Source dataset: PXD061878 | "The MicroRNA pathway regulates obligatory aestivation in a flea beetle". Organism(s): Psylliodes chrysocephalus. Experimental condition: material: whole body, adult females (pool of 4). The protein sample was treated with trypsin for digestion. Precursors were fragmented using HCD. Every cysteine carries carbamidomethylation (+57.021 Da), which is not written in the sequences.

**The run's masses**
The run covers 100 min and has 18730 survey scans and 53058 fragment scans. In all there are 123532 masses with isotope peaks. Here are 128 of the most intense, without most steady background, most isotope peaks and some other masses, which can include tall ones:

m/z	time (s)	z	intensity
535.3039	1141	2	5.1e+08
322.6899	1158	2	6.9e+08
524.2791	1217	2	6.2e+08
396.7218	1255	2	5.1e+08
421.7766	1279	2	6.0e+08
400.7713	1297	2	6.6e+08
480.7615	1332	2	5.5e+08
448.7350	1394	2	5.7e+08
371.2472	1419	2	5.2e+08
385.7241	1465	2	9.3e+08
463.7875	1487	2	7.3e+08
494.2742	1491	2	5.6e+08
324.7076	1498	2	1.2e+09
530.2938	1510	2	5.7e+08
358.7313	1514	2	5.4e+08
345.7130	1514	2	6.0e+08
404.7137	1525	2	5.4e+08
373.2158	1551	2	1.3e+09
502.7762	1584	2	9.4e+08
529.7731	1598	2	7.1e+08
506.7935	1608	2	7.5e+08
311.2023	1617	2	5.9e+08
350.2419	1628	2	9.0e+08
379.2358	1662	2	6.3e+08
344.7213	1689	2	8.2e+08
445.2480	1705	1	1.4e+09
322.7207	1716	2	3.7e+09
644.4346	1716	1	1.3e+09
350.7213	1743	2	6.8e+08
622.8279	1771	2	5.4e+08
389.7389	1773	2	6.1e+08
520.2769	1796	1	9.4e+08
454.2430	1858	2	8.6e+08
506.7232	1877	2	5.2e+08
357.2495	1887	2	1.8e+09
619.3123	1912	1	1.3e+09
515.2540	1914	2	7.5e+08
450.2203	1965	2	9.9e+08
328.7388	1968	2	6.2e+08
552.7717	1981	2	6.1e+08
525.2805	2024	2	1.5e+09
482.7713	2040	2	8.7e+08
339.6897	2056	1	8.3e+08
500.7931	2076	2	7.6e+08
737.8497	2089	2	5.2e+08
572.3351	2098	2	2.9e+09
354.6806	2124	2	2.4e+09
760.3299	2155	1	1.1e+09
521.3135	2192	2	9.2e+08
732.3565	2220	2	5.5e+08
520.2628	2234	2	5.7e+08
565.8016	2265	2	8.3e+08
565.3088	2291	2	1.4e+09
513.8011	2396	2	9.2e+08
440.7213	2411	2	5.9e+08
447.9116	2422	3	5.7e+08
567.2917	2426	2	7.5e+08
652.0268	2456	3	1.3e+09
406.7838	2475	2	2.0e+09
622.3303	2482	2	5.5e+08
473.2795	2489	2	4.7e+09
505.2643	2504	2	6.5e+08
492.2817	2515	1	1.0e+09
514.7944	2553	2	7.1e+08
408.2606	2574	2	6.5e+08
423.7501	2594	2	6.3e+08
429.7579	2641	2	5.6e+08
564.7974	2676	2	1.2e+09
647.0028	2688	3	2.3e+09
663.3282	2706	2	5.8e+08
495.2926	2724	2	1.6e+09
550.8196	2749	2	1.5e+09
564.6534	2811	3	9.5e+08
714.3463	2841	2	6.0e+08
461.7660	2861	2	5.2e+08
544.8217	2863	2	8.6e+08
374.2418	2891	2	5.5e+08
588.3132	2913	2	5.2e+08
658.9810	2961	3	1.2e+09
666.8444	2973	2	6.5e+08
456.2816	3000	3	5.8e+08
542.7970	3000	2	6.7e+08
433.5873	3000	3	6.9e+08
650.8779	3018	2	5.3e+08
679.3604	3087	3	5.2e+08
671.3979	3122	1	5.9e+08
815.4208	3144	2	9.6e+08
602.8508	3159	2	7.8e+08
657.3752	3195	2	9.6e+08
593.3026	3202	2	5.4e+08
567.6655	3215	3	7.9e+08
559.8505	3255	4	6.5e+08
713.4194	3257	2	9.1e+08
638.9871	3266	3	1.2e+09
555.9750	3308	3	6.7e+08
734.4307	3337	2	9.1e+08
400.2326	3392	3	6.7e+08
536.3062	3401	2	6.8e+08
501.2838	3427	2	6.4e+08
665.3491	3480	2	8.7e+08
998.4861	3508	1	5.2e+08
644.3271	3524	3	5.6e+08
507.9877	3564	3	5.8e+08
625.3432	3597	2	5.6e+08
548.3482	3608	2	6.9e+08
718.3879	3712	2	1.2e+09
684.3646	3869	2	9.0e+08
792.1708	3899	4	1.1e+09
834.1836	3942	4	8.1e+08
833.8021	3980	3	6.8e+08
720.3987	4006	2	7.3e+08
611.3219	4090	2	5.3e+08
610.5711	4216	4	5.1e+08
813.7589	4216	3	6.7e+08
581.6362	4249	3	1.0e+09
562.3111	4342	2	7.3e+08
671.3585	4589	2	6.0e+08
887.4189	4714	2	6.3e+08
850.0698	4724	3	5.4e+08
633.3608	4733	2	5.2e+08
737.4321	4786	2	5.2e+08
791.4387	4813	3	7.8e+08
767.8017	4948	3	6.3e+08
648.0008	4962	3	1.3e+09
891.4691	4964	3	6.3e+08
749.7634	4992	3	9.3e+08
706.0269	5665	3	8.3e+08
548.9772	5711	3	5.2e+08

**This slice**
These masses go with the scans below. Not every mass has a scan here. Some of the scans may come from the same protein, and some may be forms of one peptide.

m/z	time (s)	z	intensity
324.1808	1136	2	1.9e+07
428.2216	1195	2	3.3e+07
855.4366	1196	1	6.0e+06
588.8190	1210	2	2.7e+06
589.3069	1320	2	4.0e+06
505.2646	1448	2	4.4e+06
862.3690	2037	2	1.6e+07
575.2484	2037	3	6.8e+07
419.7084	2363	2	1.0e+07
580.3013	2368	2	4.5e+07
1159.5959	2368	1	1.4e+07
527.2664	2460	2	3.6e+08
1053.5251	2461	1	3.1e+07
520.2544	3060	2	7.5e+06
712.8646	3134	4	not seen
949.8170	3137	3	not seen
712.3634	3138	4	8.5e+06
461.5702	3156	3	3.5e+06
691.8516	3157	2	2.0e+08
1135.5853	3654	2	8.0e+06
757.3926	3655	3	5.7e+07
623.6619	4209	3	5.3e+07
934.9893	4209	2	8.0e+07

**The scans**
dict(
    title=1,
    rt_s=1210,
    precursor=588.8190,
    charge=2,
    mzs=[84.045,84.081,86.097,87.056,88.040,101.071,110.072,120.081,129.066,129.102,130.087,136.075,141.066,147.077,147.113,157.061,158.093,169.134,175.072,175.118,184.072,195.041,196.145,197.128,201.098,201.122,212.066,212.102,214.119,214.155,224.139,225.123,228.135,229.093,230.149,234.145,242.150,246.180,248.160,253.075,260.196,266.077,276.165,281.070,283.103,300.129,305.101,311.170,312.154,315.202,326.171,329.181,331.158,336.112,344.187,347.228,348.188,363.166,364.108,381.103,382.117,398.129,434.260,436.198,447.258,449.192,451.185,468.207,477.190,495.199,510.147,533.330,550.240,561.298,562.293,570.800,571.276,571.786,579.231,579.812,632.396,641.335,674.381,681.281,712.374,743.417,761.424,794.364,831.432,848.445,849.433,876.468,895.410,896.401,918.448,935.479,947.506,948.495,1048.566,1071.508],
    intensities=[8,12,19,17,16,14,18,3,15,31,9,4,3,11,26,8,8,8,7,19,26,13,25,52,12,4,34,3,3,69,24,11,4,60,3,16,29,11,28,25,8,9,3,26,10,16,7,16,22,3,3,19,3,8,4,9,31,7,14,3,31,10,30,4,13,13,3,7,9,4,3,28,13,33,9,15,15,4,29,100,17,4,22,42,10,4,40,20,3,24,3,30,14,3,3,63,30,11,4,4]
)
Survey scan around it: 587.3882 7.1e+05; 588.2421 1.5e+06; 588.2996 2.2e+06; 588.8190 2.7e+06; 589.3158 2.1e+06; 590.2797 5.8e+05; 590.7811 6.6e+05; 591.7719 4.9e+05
Matched peaks: 147.113 = y1 +K; 234.145 = y2 +S; 348.188 = y3 +N; 447.258 = y4 +V; 561.298 = y5 +N; 674.381 = y6 +L; 761.424 = y7 +S; 848.445 = y8 +S; 935.479 = y9 +S; 1048.566 = y10 +L; 242.150 = b2 +QL; 329.181 = b3 +S; 129.102 = y1-H2O; 130.087 = y1-NH3; 331.158 = y3-NH3; 831.432 = y8-NH3; 918.448 = y9-NH3; 224.139 = b2-H2O; 225.123 = b2-NH3; 311.170 = b3-H2O; 312.154 = b3-NH3; 101.071 = a1; 214.155 = a2; 579.812 = precursor-H2O++; 84.045 = immonium Q-NH3; 84.081 = immonium K-NH3; 86.097 = immonium L/I; 87.056 = immonium N
Peptide: QLSSSLNVNSK
Confidence: probable, 90%
From: Serpin domain-containing protein (PSYICH_LOCUS5996, A0A9P0CN97)

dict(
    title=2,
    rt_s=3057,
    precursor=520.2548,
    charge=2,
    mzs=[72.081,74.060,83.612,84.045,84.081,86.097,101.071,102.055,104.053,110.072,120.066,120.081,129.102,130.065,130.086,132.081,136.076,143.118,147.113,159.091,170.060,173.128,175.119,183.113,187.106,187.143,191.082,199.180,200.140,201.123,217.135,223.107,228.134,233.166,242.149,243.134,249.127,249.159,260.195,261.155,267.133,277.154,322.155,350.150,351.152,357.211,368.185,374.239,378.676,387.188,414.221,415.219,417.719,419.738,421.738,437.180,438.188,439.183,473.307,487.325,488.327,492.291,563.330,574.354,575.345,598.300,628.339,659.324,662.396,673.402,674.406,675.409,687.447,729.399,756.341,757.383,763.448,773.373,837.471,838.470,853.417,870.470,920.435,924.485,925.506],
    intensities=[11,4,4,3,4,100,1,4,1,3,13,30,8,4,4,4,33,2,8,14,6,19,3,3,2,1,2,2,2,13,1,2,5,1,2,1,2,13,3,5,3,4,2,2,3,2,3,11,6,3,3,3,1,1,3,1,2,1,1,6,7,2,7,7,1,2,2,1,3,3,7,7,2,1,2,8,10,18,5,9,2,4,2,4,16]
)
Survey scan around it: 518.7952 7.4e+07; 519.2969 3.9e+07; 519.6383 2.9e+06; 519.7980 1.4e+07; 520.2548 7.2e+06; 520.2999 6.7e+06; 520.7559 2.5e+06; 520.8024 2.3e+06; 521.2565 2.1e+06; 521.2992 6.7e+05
Matched peaks: 120.066 = y1 +T; 267.133 = y2 +F; 853.417 = y7; 414.221 = b3 +WAR; 773.373 = b6 +PFD; 387.188 = b6++; 920.435 = b7 +F; 102.055 = y1-H2O; 249.127 = y2-H2O; 756.341 = b6-NH3; 378.676 = b6-NH3++; 74.060 = immonium T; 120.081 = immonium F; 159.091 = immonium W
Peptide: WARPFDFT
Confidence: uncertain, 45%
From: Serpin domain-containing protein (PSYICH_LOCUS5996, A0A9P0CN97), if the peptide is right

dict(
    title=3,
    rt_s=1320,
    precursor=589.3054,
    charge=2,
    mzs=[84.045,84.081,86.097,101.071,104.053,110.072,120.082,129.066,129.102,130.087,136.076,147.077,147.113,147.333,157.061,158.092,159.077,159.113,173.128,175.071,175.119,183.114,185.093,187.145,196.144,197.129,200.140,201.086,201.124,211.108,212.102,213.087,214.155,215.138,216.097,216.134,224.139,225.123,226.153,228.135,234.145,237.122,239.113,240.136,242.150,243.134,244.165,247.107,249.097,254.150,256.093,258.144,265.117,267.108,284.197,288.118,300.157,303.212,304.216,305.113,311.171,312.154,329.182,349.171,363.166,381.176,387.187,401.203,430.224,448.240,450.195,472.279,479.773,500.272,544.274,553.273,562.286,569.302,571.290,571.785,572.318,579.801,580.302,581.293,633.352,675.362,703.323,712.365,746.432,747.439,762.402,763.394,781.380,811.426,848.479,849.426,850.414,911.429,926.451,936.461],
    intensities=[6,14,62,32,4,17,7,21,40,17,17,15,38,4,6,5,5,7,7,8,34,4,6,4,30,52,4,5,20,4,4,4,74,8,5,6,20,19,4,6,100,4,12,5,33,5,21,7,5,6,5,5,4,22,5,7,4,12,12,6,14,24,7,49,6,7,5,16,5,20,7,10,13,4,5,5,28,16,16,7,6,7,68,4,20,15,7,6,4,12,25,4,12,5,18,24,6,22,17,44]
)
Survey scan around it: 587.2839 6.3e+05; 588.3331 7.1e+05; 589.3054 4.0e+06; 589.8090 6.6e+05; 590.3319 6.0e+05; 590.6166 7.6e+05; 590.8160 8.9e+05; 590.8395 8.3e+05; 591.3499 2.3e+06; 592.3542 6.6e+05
Relative to scan 1, the neutral mass is about 0.97 Da heavier. The peaks in common include scan 1's b2, b3, y1 and y2. Shifted by that mass: scan 1's y4 to 448.240, y6 to 675.362, y7 to 762.402, y8 to 849.426, y9 to 936.461.
Matched peaks: 147.113 = y1 +K; 234.145 = y2 +S; 349.171 = y3 +N(deam); 448.240 = y4 +V; 562.286 = y5 +N; 675.362 = y6 +L; 762.402 = y7 +S; 849.426 = y8 +S; 936.461 = y9 +S; 242.150 = b2 +QL; 329.182 = b3 +S; 129.102 = y1-H2O; 130.087 = y1-NH3; 216.134 = y2-H2O; 430.224 = y4-H2O; 544.274 = y5-H2O; 224.139 = b2-H2O; 225.123 = b2-NH3; 311.171 = b3-H2O; 312.154 = b3-NH3; 712.365 = b7-H2O; 811.426 = b8-H2O; 926.451 = b9-H2O; 101.071 = a1; 214.155 = a2; 580.302 = precursor-H2O++; 147.077 = int SS-CO; 157.061 = int SS-H2O; 173.128 = int LS-CO; 175.071 = int SS; 183.114 = int LS-H2O; 200.140 = int LN-CO; 201.124 = int LS; 228.135 = int LN; 84.045 = immonium Q-NH3; 84.081 = immonium K-NH3; 86.097 = immonium L/I
Peptide: QLSSSLNVN(deam)SK
Confidence: secure, 99%
From: Serpin domain-containing protein (PSYICH_LOCUS5996, A0A9P0CN97)

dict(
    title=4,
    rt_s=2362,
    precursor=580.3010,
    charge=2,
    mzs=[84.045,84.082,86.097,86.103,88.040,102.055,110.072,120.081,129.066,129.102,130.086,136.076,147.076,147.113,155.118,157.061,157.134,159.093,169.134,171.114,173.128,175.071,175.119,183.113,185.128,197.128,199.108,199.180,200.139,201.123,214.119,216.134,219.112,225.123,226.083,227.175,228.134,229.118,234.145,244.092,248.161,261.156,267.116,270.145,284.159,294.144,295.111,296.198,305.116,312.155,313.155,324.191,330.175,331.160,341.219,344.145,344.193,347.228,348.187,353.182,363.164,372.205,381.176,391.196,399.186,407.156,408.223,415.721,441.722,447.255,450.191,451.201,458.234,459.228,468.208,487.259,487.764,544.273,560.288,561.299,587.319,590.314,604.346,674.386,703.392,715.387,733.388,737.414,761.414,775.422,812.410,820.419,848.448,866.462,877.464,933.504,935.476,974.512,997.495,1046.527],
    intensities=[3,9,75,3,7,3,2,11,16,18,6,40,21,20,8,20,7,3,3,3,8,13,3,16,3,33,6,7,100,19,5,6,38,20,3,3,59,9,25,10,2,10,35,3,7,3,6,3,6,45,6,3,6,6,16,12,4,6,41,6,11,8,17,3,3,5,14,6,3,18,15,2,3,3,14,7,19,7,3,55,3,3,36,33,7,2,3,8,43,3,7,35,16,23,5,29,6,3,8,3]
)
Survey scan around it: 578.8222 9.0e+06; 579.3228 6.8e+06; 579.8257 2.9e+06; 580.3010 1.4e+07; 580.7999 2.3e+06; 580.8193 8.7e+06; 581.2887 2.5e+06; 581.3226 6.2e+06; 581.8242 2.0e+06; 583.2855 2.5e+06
Relative to scan 1, the neutral mass is about 17.04 Da lighter. Shared peaks include that scan's y2, y3, y4, y5, y6, y7, y8 and y9.
Matched peaks: 147.113 = y1 +K; 234.145 = y2 +S; 348.187 = y3 +N; 447.255 = y4 +V; 561.299 = y5 +N; 674.386 = y6 +L; 761.414 = y7 +S; 848.448 = y8 +S; 935.476 = y9 +S; 225.123 = b2 +(pyro)-QL; 312.155 = b3 +S; 399.186 = b4 +S; 812.410 = b8; 129.102 = y1-H2O; 130.086 = y1-NH3; 216.134 = y2-H2O; 330.175 = y3-H2O; 331.160 = y3-NH3; 544.273 = y5-NH3; 372.205 = y7-H2O++; 415.721 = y8-H2O++; 294.144 = b3-H2O; 381.176 = b4-H2O; 468.208 = b5-H2O; 84.045 = a1; 197.128 = a2; 284.159 = a3; 84.082 = immonium K-NH3; 86.097 = immonium L/I
Peptide: (pyro)-QLSSSLNVNSK
Confidence: secure, 99%
From: Serpin domain-containing protein (PSYICH_LOCUS5996, A0A9P0CN97)

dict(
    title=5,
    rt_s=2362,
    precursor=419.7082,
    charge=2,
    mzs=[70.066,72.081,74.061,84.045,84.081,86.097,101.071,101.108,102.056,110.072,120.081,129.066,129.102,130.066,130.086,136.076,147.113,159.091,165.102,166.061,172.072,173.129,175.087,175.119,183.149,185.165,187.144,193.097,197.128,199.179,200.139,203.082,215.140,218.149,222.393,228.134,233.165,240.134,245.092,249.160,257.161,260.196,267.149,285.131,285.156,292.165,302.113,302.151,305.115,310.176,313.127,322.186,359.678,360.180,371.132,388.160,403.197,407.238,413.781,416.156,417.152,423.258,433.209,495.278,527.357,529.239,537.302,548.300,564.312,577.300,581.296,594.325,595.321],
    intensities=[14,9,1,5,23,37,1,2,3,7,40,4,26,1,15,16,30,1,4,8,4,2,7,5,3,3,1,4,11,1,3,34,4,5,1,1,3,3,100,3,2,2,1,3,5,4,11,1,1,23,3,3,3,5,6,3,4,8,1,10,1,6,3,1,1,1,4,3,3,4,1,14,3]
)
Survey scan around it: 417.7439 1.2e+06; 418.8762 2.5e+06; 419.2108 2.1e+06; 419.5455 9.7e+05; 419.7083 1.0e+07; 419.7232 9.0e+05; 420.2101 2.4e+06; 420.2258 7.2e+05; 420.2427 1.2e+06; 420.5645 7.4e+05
Matched peaks: 147.113 = y1 +K; 310.176 = y2 +Y; 423.258 = y3 +L; 537.302 = y4 +N; 594.325 = y5 +G; 245.092 = b2 +FN(-nh3); 302.113 = b3 +G; 416.156 = b4 +N; 529.239 = b5 +L; 129.102 = y1-H2O; 130.086 = y1-NH3; 292.165 = y2-H2O; 577.300 = y5-NH3; 388.160 = a4; 172.072 = int GN; 200.139 = int NL-CO; 228.134 = int NL; 285.156 = int GNL; 84.081 = immonium K-NH3; 86.097 = immonium L/I; 101.108 = immonium K; 120.081 = immonium F; 136.076 = immonium Y
Peptide: FN(-nh3)GNLYK
Confidence: favoured, 65%
From: Serpin domain-containing protein (PSYICH_LOCUS5996, A0A9P0CN97), if the peptide is right

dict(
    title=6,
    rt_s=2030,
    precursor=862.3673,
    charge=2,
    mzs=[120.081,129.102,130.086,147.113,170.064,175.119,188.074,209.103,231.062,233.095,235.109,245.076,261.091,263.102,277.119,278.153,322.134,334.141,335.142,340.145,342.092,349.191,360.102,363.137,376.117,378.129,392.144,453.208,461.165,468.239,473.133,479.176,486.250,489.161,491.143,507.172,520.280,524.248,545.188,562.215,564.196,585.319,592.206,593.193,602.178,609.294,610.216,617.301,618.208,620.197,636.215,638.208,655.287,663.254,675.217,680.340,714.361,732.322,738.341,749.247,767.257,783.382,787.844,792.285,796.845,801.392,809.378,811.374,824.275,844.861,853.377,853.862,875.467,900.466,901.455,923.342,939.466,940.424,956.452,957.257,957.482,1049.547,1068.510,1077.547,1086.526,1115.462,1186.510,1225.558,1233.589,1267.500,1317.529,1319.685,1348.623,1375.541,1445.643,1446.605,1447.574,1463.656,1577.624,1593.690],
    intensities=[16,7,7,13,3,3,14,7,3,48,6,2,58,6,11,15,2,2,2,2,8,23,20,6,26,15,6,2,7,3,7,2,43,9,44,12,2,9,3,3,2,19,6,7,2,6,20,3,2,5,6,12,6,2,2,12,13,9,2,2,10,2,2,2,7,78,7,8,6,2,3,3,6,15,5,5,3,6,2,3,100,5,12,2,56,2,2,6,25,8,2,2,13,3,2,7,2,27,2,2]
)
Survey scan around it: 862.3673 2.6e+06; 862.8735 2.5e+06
Matched peaks: 147.113 = y1 +K; 278.153 = y2 +M; 349.191 = y3 +A; 486.250 = y4 +H; 585.319 = y5 +V; 714.361 = y6 +E; 801.392 = y7 +S; 900.466 = y8 +V; 957.482 = y9 +G; 1086.526 = y10 +E; 1233.589 = y11 +F; 617.301 = y11++; 1348.623 = y12 +D; 1463.656 = y13 +D; 732.322 = y13++; 796.845 = y14++ +E; 261.091 = b2 +ME; 376.117 = b3 +D; 491.143 = b4 +D; 638.208 = b5 +F; 767.257 = b6 +E; 824.275 = b7 +G; 923.342 = b8 +V; 1375.541 = b12; 1577.624 = b14 +AM; 129.102 = y1-H2O; 130.086 = y1-NH3; 468.239 = y4-H2O; 783.382 = y7-H2O; 939.466 = y9-H2O; 1068.510 = y10-H2O; 1445.643 = y13-H2O; 787.844 = y14-H2O++; 473.133 = b4-H2O; 620.197 = b5-H2O; 749.247 = b6-H2O; 233.095 = a2; 610.216 = a5; 853.862 = precursor-NH3++; 209.103 = int HA; 231.062 = int DD; 235.109 = int DF-CO; 245.076 = int ED; 263.102 = int DF; 277.119 = int FE; 334.141 = int FEG; 340.145 = int HAM; 342.092 = int EDD-H2O; 360.102 = int EDD; 378.129 = int DDF; 392.144 = int DFE; 453.208 = int SEVH; 507.172 = int EDDF; 120.081 = immonium F
Peptide: MEDDFEGVSEVHAMK
Confidence: secure, 99%
From: Serpin domain-containing protein (PSYICH_LOCUS5996, A0A9P0CN97)

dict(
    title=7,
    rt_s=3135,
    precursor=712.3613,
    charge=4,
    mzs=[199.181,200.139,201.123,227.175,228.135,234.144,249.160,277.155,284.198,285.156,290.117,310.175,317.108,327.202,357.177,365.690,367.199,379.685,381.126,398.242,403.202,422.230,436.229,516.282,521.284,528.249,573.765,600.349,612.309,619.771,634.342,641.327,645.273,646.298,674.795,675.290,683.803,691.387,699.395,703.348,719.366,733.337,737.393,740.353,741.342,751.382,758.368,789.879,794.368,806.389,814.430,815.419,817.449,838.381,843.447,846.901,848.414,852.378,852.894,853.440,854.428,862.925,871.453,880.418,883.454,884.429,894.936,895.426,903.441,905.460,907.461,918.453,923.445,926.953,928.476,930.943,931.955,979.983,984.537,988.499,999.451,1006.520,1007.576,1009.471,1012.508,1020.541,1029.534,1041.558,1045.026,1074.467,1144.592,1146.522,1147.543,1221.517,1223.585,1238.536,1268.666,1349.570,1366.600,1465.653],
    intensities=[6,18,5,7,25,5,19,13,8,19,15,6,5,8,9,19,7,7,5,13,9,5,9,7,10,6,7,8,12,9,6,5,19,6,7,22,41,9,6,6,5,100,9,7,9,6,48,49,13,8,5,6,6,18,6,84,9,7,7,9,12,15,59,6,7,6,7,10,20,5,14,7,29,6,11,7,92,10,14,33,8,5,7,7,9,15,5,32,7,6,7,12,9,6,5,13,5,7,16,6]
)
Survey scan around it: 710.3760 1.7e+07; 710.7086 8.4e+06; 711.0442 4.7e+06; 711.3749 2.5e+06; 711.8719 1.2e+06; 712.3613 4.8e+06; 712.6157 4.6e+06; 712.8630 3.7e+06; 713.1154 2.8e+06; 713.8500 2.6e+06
Matched peaks: 310.175 = y2 +YK; 367.199 = y3 +G; 751.382 = y6 +RNN; 880.418 = y7 +E; 1009.471 = y8 +E; 1238.536 = y10 +ND; 619.771 = y10++; 1366.600 = y11 +Q; 683.803 = y11++; 1465.653 = y12 +V; 733.337 = y12++; 789.879 = y13++ +L; 846.901 = y14++ +N; 903.441 = y15++ +L; 931.955 = y16++ +G; 988.499 = y17++ +L; 1045.026 = y18++ +L; 758.368 = b7; 379.685 = b7++; 871.453 = b8 +L; 436.229 = b8++; 984.537 = b9 +L; 1041.558 = b10 +G; 521.284 = b10++; 1268.666 = b12 +LN; 691.387 = b13++ +L; 1221.517 = y10-NH3; 1349.570 = y11-NH3; 674.795 = y11-H2O++; 675.290 = y11-NH3++; 838.381 = y14-NH3++; 894.936 = y15-NH3++; 923.445 = y16-NH3++; 979.983 = y17-NH3++; 740.353 = b7-H2O; 741.342 = b7-NH3; 853.440 = b8-H2O; 854.428 = b8-NH3; 199.181 = int LL-CO; 200.139 = int LN-CO; 227.175 = int LL; 228.135 = int LN; 284.198 = int LLG; 285.156 = int GLN; 327.202 = int NLV; 357.177 = int NEL; 398.242 = int LGLN
Peptide: GDTKNELLLGLNLVQNDEERNNGYK
Confidence: secure, 99%
From: Serpin domain-containing protein (PSYICH_LOCUS5996, A0A9P0CN97)

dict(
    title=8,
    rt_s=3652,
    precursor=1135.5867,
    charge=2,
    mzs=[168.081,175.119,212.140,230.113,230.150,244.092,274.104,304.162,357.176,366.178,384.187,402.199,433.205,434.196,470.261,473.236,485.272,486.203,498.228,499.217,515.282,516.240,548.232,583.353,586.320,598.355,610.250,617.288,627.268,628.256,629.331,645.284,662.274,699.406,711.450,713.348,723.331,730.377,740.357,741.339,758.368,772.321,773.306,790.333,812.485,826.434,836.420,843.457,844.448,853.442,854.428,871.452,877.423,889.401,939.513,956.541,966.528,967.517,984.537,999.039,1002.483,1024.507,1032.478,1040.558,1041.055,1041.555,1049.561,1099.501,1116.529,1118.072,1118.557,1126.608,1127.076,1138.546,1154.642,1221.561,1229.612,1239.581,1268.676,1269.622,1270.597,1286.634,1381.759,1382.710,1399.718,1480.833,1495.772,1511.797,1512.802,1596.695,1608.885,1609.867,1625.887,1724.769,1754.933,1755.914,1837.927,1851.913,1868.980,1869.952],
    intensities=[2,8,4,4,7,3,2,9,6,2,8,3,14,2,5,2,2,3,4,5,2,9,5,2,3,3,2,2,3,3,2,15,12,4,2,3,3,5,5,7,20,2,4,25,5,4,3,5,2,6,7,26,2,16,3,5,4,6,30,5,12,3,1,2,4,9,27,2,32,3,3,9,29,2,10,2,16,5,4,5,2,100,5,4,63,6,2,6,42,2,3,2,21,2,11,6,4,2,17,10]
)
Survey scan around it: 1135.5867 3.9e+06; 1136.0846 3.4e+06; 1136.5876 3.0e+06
Compared with scan 7, the neutral mass is about 576.26 Da lighter. Shared peaks include that scan's b7, b8, b9, b10 and b12. Moved by the same mass: that scan's y6 to 175.119 (y1 here), y7 to 304.162 (y2 here), y8 to 433.205 (y3 here), y10 to 662.274 (y5 here), y11 to 790.333 (y6 here).
Matched peaks: 175.119 = y1 +R; 304.162 = y2 +E; 433.205 = y3 +E; 548.232 = y4 +D; 662.274 = y5 +N; 790.333 = y6 +Q; 889.401 = y7 +V; 1002.483 = y8 +L; 1116.529 = y9 +N; 1229.612 = y10 +L; 1286.634 = y11 +G; 1399.718 = y12 +L; 1512.802 = y13 +L; 1625.887 = y14 +L; 1754.933 = y15 +E; 1868.980 = y16 +N; 999.039 = y17++ +K; 1049.561 = y18++ +T; 274.104 = b3 +GDT; 402.199 = b4 +K; 516.240 = b5 +N; 645.284 = b6 +E; 758.368 = b7 +L; 871.452 = b8 +L; 984.537 = b9 +L; 1041.555 = b10 +G; 1154.642 = b11 +L; 1268.676 = b12 +N; 1381.759 = b13 +L; 1480.833 = b14 +V; 1608.885 = b15 +Q; 772.321 = y6-H2O; 773.306 = y6-NH3; 1099.501 = y9-NH3; 1495.772 = y13-NH3; 1040.558 = y18-H2O++; 1041.055 = y18-NH3++; 384.187 = b4-H2O; 498.228 = b5-H2O; 499.217 = b5-NH3; 627.268 = b6-H2O; 628.256 = b6-NH3; 740.357 = b7-H2O; 741.339 = b7-NH3; 853.442 = b8-H2O; 854.428 = b8-NH3; 966.528 = b9-H2O; 967.517 = b9-NH3; 617.288 = a6; 730.377 = a7; 843.457 = a8; 956.541 = a9; 1127.076 = precursor-NH3++; 212.140 = int TK-H2O; 230.150 = int TK; 244.092 = int NE; 357.176 = int NEL; 470.261 = int NELL; 473.236 = int TKNE; 485.272 = int KNEL
Peptide: GDTKNELLLGLNLVQNDEER
Confidence: secure, 99%
From: Serpin domain-containing protein (PSYICH_LOCUS5996, A0A9P0CN97)

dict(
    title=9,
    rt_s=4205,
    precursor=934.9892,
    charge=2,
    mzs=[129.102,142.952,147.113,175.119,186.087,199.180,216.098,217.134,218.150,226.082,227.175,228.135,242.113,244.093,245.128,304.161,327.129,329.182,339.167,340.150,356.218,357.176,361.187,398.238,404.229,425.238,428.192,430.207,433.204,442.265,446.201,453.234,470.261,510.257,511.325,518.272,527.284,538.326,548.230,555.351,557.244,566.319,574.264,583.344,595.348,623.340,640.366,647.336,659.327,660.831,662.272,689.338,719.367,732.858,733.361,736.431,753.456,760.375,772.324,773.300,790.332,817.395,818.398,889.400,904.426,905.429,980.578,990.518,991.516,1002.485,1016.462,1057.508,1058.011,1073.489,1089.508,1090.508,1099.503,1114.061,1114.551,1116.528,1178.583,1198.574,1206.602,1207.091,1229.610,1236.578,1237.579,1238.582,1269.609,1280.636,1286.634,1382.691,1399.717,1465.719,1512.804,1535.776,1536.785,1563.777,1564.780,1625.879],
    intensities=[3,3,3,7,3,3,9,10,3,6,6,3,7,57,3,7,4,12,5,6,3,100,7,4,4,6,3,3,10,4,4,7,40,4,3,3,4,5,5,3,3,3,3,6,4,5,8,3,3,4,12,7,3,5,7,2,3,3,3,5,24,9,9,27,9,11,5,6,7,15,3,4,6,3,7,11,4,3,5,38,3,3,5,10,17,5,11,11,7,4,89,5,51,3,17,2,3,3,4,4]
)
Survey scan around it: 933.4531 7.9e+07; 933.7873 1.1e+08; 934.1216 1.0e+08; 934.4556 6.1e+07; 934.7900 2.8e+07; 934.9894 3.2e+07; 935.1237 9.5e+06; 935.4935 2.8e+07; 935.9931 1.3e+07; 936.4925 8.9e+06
Relative to scan 8, the neutral mass is about 401.19 Da lighter. Shared peaks include that scan's y7, y8, y9, y10, y11, y12, y13 and y14. Shifted by that mass: that scan's b6 to 244.093 (b2 here), b7 to 357.176 (b3 here), b8 to 470.261 (b4 here), b9 to 583.344 (b5 here), b10 to 640.366 (b6 here).
Matched peaks: 175.119 = y1 +R; 304.161 = y2 +E; 433.204 = y3 +E; 548.230 = y4 +D; 662.272 = y5 +N; 790.332 = y6 +Q; 889.400 = y7 +V; 1002.485 = y8 +L; 1116.528 = y9 +N; 1229.610 = y10 +L; 1286.634 = y11 +G; 1399.717 = y12 +L; 1512.804 = y13 +L; 1625.879 = y14 +L; 244.093 = b2 +NE; 357.176 = b3 +L; 470.261 = b4 +L; 583.344 = b5 +L; 640.366 = b6 +G; 753.456 = b7 +L; 980.578 = b9 +NL; 772.324 = y6-H2O; 773.300 = y6-NH3; 1099.503 = y9-NH3; 1269.609 = y11-NH3; 1382.691 = y12-NH3; 226.082 = b2-H2O; 339.167 = b3-H2O; 340.150 = b3-NH3; 453.234 = b4-NH3; 566.319 = b5-NH3; 623.340 = b6-NH3; 216.098 = a2; 329.182 = a3; 442.265 = a4; 555.351 = a5; 199.180 = int LL-CO; 227.175 = int LL; 228.135 = int LN; 356.218 = int ELL; 398.238 = int LGLN
Peptide: NELLLGLNLVQNDEER
Confidence: secure, 99%
From: Serpin domain-containing protein (PSYICH_LOCUS5996, A0A9P0CN97)

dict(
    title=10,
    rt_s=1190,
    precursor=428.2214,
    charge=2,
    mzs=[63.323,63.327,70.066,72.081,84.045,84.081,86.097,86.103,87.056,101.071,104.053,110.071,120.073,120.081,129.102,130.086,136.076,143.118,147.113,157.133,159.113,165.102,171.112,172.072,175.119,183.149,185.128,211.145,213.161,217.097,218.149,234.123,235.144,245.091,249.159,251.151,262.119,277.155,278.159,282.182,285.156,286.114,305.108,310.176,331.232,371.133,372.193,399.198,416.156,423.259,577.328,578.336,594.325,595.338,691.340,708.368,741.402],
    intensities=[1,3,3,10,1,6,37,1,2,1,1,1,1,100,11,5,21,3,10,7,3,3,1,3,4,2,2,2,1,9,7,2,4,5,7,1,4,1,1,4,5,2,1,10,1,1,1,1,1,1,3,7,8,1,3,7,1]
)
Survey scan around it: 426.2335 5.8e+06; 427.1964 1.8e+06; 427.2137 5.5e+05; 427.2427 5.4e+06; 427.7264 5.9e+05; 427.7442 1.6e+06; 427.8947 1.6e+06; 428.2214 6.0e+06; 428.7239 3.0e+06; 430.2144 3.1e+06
Matched peaks: 147.113 = y1 +K; 310.176 = y2 +Y; 423.259 = y3 +L; 594.325 = y5 +GN; 708.368 = y6 +N; 262.119 = b2 +FN; 129.102 = y1-H2O; 130.086 = y1-NH3; 691.340 = y6-NH3; 245.091 = b2-NH3; 416.156 = b4-NH3; 234.123 = a2; 172.072 = int NG; 249.159 = int LY-CO; 277.155 = int LY; 285.156 = int GNL; 286.114 = int NGN; 399.198 = int NGNL; 84.081 = immonium K-NH3; 86.097 = immonium L/I; 87.056 = immonium N; 120.081 = immonium F; 136.076 = immonium Y
Peptide: FNGNLYK
Confidence: probable, 95%
From: Serpin domain-containing protein (PSYICH_LOCUS5996, A0A9P0CN97)

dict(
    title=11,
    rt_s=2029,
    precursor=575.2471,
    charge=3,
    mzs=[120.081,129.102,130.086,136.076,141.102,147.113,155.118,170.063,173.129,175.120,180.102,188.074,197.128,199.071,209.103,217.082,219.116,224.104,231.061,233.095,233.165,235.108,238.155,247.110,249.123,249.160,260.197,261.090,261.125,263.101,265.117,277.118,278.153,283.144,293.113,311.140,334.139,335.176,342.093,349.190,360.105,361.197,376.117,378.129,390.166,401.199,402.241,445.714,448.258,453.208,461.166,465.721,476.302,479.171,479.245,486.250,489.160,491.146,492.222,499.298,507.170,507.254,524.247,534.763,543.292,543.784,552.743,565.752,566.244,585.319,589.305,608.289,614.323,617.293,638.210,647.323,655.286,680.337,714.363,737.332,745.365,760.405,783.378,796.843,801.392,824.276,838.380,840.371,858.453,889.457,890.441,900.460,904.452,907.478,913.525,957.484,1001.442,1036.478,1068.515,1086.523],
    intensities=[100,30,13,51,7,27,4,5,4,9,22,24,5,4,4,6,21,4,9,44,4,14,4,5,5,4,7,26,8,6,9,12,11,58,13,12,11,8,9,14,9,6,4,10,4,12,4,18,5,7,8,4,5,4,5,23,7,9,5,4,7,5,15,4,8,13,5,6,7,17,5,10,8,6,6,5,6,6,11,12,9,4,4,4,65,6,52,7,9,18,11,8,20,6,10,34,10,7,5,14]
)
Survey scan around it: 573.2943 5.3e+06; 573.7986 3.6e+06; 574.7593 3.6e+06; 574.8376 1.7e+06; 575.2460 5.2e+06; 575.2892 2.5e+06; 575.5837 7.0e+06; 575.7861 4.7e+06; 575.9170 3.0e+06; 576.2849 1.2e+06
Same neutral mass as scan 6, in a different charge state and at about the same time. Recurring here: that scan's y5, y6, y7, y8, y9, y10, y11++ and y14++.
Matched peaks: 147.113 = y1 +K; 278.153 = y2 +M; 349.190 = y3 +A; 486.250 = y4 +H; 585.319 = y5 +V; 714.363 = y6 +E; 801.392 = y7 +S; 401.199 = y7++; 900.460 = y8 +V; 957.484 = y9 +G; 479.245 = y9++; 1086.523 = y10 +E; 617.293 = y11++ +F; 796.843 = y14++ +EDD; 261.090 = b2 +ME; 376.117 = b3 +D; 491.146 = b4 +D; 638.210 = b5 +F; 824.276 = b7 +EG; 129.102 = y1-H2O; 130.086 = y1-NH3; 261.125 = y2-NH3; 783.378 = y7-H2O; 1068.515 = y10-H2O; 534.763 = y10-H2O++; 608.289 = y11-H2O++; 233.095 = a2; 334.139 = int FEG; 342.093 = int EDD-H2O; 360.105 = int EDD; 378.129 = int DDF; 453.208 = int SEVH; 507.170 = int EDDF; 120.081 = immonium F
Peptide: MEDDFEGVSEVHAMK
Confidence: secure, 99%
From: Serpin domain-containing protein (PSYICH_LOCUS5996, A0A9P0CN97)

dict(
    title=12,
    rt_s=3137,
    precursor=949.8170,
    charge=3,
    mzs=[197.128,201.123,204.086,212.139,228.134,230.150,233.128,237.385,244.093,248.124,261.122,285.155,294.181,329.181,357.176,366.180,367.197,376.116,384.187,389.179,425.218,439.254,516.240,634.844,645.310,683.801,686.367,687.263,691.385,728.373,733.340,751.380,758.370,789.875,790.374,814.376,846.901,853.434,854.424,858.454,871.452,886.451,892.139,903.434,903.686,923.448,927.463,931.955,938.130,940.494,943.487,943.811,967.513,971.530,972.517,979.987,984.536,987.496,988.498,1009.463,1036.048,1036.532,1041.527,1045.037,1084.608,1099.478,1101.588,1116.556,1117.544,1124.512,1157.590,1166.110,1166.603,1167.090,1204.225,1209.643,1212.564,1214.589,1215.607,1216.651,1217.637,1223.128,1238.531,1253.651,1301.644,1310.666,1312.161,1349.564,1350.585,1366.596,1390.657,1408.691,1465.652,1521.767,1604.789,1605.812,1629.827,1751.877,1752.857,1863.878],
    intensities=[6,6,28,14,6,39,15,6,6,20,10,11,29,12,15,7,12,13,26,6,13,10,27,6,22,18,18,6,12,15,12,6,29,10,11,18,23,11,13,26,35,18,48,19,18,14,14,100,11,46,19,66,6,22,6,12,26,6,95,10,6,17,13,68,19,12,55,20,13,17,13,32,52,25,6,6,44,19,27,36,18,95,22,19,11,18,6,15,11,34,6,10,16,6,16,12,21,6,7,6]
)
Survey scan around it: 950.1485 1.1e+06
Matched peaks: 367.197 = y3 +GYK; 751.380 = y6 +RNN; 1009.463 = y8 +EE; 1124.512 = y9 +D; 1238.531 = y10 +N; 1366.596 = y11 +Q; 683.801 = y11++; 1465.652 = y12 +V; 733.340 = y12++; 789.875 = y13++ +L; 846.901 = y14++ +N; 903.434 = y15++ +L; 931.955 = y16++ +G; 988.498 = y17++ +L; 1045.037 = y18++ +L; 1101.588 = y19++ +L; 1166.110 = y20++ +E; 1223.128 = y21++ +N; 516.240 = b5; 758.370 = b7 +EL; 871.452 = b8 +L; 984.536 = b9 +L; 634.844 = b12++ +GLN; 691.385 = b13++ +L; 1349.564 = y11-NH3; 923.448 = y16-NH3++; 979.987 = y17-NH3++; 1036.048 = y18-H2O++; 1036.532 = y18-NH3++; 1157.590 = y20-NH3++; 1214.589 = y21-NH3++; 384.187 = b4-H2O; 853.434 = b8-H2O; 854.424 = b8-NH3; 967.513 = b9-NH3; 943.487 = precursor-H2O+++; 943.811 = precursor-NH3+++; 212.139 = int TK-H2O; 228.134 = int LN; 230.150 = int TK; 244.093 = int NE; 285.155 = int GLN; 357.176 = int NEL; 790.374 = y13++ isotope; 1166.603 = y20++ isotope
Peptide: GDTKNELLLGLNLVQNDEERNNGYK selected as M+1
Confidence: secure, 99%
From: Serpin domain-containing protein (PSYICH_LOCUS5996, A0A9P0CN97)

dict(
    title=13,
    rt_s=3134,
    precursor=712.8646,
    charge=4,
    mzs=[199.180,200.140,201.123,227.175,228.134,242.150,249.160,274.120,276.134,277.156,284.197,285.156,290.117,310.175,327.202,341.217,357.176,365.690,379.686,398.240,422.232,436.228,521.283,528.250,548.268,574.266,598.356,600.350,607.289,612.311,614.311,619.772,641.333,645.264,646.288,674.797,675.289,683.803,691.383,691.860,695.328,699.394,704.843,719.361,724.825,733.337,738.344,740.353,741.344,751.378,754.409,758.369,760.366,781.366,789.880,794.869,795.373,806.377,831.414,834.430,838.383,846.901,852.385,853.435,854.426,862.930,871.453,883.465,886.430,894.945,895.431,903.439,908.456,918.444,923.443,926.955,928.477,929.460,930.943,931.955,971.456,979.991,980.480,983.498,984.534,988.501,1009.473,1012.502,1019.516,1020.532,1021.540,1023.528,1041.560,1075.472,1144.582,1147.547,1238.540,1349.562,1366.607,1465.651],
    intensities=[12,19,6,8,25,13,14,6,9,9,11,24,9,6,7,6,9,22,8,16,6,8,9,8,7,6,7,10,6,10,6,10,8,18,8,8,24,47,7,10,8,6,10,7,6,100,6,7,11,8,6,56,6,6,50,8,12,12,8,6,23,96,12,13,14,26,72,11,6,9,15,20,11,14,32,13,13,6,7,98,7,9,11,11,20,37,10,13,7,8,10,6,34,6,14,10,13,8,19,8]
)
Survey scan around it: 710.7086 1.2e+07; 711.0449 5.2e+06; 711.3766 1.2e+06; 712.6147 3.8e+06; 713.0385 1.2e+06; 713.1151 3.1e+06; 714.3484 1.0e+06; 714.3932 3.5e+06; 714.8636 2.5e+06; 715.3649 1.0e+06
Matched peaks: 310.175 = y2 +YK; 751.378 = y6; 1009.473 = y8 +EE; 1238.540 = y10 +ND; 619.772 = y10++; 1366.607 = y11 +Q; 683.803 = y11++; 1465.651 = y12 +V; 733.337 = y12++; 789.880 = y13++ +L; 846.901 = y14++ +N; 903.439 = y15++ +L; 931.955 = y16++ +G; 988.501 = y17++ +L; 758.369 = b7; 379.686 = b7++; 871.453 = b8 +L; 436.228 = b8++; 984.534 = b9 +L; 1041.560 = b10 +G; 521.283 = b10++; 691.383 = b13++ +LNL; 1349.562 = y11-NH3; 674.797 = y11-H2O++; 675.289 = y11-NH3++; 724.825 = y12-NH3++; 781.366 = y13-NH3++; 838.383 = y14-NH3++; 923.443 = y16-NH3++; 979.991 = y17-NH3++; 740.353 = b7-H2O; 741.344 = b7-NH3; 853.435 = b8-H2O; 854.426 = b8-NH3; 199.180 = int LL-CO; 200.140 = int LN-CO; 227.175 = int LL; 228.134 = int LN; 284.197 = int LLG; 285.156 = int GLN; 327.202 = int NLV; 341.217 = int LNL; 357.176 = int NEL; 398.240 = int LGLN
Peptide: GDTKNELLLGLNLVQNDEERNNGYK selected as M+2
Confidence: secure, 99%
From: Serpin domain-containing protein (PSYICH_LOCUS5996, A0A9P0CN97)

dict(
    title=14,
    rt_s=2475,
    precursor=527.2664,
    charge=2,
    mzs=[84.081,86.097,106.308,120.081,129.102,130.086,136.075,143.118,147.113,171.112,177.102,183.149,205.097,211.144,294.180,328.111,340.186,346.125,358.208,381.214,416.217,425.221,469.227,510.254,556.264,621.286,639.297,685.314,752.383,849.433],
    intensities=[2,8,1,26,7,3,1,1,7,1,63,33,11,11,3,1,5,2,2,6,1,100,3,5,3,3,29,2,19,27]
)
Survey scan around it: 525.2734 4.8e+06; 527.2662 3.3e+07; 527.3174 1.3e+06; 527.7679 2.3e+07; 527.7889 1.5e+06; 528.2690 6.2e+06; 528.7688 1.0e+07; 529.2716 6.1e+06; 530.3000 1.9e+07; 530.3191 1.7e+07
Matched peaks: 147.113 = y1 +K; 294.180 = y2 +F; 381.214 = y3 +S; 510.254 = y4 +E; 639.297 = y5 +E; 752.383 = y6 +I; 849.433 = y7 +P; 425.221 = y7++; 205.097 = b2 +GF; 129.102 = y1-H2O; 130.086 = y1-NH3; 621.286 = y5-H2O; 416.217 = y7-H2O++; 177.102 = a2; 183.149 = int PI-CO; 211.144 = int PI; 328.111 = int EES-H2O; 340.186 = int PIE; 346.125 = int EES; 469.227 = int PIEE; 556.264 = int PIEES; 84.081 = immonium K-NH3; 86.097 = immonium L/I; 120.081 = immonium F
Peptide: GFPIEESFK
Confidence: secure, 99%
From: Serpin domain-containing protein (PSYICH_LOCUS5996, A0A9P0CN97)

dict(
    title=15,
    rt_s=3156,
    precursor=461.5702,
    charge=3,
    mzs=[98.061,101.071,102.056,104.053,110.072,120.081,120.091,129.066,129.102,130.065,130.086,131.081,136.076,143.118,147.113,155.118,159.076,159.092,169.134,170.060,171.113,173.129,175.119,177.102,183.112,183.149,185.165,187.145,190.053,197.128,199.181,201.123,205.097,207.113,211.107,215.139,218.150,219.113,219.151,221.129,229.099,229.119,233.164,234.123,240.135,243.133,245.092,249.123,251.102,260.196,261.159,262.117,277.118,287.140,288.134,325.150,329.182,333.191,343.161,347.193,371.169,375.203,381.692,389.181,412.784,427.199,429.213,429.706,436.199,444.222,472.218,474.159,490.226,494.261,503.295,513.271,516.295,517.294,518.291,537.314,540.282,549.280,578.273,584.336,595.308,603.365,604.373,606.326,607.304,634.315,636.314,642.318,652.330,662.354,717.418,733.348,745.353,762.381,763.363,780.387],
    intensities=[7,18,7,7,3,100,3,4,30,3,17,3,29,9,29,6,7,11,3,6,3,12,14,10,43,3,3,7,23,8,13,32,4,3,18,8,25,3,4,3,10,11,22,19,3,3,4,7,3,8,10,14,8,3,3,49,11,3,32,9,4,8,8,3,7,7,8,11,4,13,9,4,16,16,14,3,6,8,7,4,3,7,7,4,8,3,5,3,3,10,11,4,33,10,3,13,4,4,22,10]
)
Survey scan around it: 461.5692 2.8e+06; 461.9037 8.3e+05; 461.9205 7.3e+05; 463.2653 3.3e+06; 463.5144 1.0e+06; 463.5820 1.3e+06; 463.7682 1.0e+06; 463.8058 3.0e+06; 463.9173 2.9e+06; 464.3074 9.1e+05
Matched peaks: 147.113 = y1 +K; 218.150 = y2 +A; 347.193 = y3 +E; 494.261 = y4 +F; 595.308 = y5 +T; 652.330 = y6 +G; 780.387 = y7 +Q; 229.119 = b2 +EV; 343.161 = b3 +N; 490.226 = b4 +F; 129.102 = y1-H2O; 130.086 = y1-NH3; 329.182 = y3-H2O; 634.315 = y6-H2O; 762.381 = y7-H2O; 763.363 = y7-NH3; 381.692 = y7-H2O++; 211.107 = b2-H2O; 325.150 = b3-H2O; 472.218 = b4-H2O; 102.056 = a1; 201.123 = a2; 131.081 = int GT-CO; 159.076 = int GT; 221.129 = int TF-CO; 233.164 = int FL-CO; 234.123 = int NF-CO; 249.123 = int TF; 261.159 = int FL; 262.117 = int NF; 277.118 = int FE; 375.203 = int NFL; 101.071 = immonium Q; 120.081 = immonium F
Peptide: EVNFLQGTFEAK
Confidence: secure, 99%
From: Serpin domain-containing protein (PSYICH_LOCUS5996, A0A9P0CN97)

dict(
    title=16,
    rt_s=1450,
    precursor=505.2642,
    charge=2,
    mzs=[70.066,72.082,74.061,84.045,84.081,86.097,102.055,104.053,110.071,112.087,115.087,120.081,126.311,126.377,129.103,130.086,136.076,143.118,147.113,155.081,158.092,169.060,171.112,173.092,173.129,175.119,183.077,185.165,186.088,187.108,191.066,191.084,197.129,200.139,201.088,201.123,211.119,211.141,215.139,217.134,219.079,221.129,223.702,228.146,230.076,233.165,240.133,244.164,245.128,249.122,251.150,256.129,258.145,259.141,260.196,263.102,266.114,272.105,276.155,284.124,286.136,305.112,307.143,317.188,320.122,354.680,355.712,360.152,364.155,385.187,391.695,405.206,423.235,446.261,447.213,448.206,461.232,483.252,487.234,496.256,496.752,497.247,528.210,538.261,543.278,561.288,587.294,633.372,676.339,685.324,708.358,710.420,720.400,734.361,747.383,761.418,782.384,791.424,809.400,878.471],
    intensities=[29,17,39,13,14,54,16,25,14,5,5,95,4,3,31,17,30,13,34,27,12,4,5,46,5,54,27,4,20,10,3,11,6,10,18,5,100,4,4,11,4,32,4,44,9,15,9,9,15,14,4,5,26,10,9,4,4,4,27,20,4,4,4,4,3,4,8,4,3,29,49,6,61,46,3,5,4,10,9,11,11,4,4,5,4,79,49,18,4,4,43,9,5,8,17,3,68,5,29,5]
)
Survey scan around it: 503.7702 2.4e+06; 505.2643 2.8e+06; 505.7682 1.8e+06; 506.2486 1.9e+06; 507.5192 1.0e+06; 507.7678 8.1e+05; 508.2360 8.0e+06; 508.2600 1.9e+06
Matched peaks: 175.119 = y1 +R; 423.235 = y3 +FT; 538.261 = y4 +D; 685.324 = y5 +F; 782.384 = y6 +P; 391.695 = y6++; 228.146 = b2 +AR; 587.294 = b5 +PFD; 734.361 = b6 +F; 158.092 = y1-NH3; 259.141 = y2-NH3; 461.232 = y7-NH3++; 211.119 = b2-NH3; 496.256 = precursor-H2O++; 496.752 = precursor-NH3++; 360.152 = int PFD; 70.066 = immonium P; 74.061 = immonium T; 112.087 = immonium R-NH3; 120.081 = immonium F
Peptide: ARPFDFTR
Confidence: secure, 99%
From: Serpin domain-containing protein (PSYICH_LOCUS5996, A0A9P0CN97)

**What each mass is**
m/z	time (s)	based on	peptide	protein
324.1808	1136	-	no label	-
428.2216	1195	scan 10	FNGNLYK	Serpin domain-containing protein (A0A9P0CN97)
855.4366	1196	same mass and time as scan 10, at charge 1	FNGNLYK	Serpin domain-containing protein (A0A9P0CN97)
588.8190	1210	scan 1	QLSSSLNVNSK	Serpin domain-containing protein (A0A9P0CN97)
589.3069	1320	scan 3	QLSSSLNVN(deam)SK	Serpin domain-containing protein (A0A9P0CN97)
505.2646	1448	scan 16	ARPFDFTR	Serpin domain-containing protein (A0A9P0CN97)
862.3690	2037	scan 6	MEDDFEGVSEVHAMK	Serpin domain-containing protein (A0A9P0CN97)
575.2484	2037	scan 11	MEDDFEGVSEVHAMK	Serpin domain-containing protein (A0A9P0CN97)
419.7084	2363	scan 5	FN(-nh3)GNLYK (uncertain)	Serpin domain-containing protein (A0A9P0CN97), if the peptide is right
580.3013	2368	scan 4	(pyro)-QLSSSLNVNSK	Serpin domain-containing protein (A0A9P0CN97)
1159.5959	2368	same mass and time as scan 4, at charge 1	(pyro)-QLSSSLNVNSK	Serpin domain-containing protein (A0A9P0CN97)
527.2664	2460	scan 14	GFPIEESFK	Serpin domain-containing protein (A0A9P0CN97)
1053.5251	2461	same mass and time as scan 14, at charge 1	GFPIEESFK	Serpin domain-containing protein (A0A9P0CN97)
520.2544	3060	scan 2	WARPFDFT (only a guess)	Serpin domain-containing protein (A0A9P0CN97), if the peptide is right
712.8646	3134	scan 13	GDTKNELLLGLNLVQNDEERNNGYK selected as M+2	Serpin domain-containing protein (A0A9P0CN97)
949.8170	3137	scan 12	GDTKNELLLGLNLVQNDEERNNGYK selected as M+1	Serpin domain-containing protein (A0A9P0CN97)
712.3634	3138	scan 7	GDTKNELLLGLNLVQNDEERNNGYK	Serpin domain-containing protein (A0A9P0CN97)
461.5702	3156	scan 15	EVNFLQGTFEAK	Serpin domain-containing protein (A0A9P0CN97)
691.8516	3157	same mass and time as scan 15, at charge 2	EVNFLQGTFEAK	Serpin domain-containing protein (A0A9P0CN97)
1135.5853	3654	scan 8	GDTKNELLLGLNLVQNDEER	Serpin domain-containing protein (A0A9P0CN97)
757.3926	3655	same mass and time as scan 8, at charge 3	GDTKNELLLGLNLVQNDEER	Serpin domain-containing protein (A0A9P0CN97)
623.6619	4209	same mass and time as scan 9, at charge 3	NELLLGLNLVQNDEER	Serpin domain-containing protein (A0A9P0CN97)
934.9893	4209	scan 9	NELLLGLNLVQNDEER	Serpin domain-containing protein (A0A9P0CN97)

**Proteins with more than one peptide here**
- Scans 1, 3, 4, 6, 7, 8, 9, 10, 11, 12, 13, 14, 15 and 16: 9 peptides of Serpin domain-containing protein (PSYICH_LOCUS5996, A0A9P0CN97). These scans cover residues 34-40, 70-105, 120-128, 194-201, 214-225 and 262-276 of its 389 residues. Scans 2 and 5 may belong here too.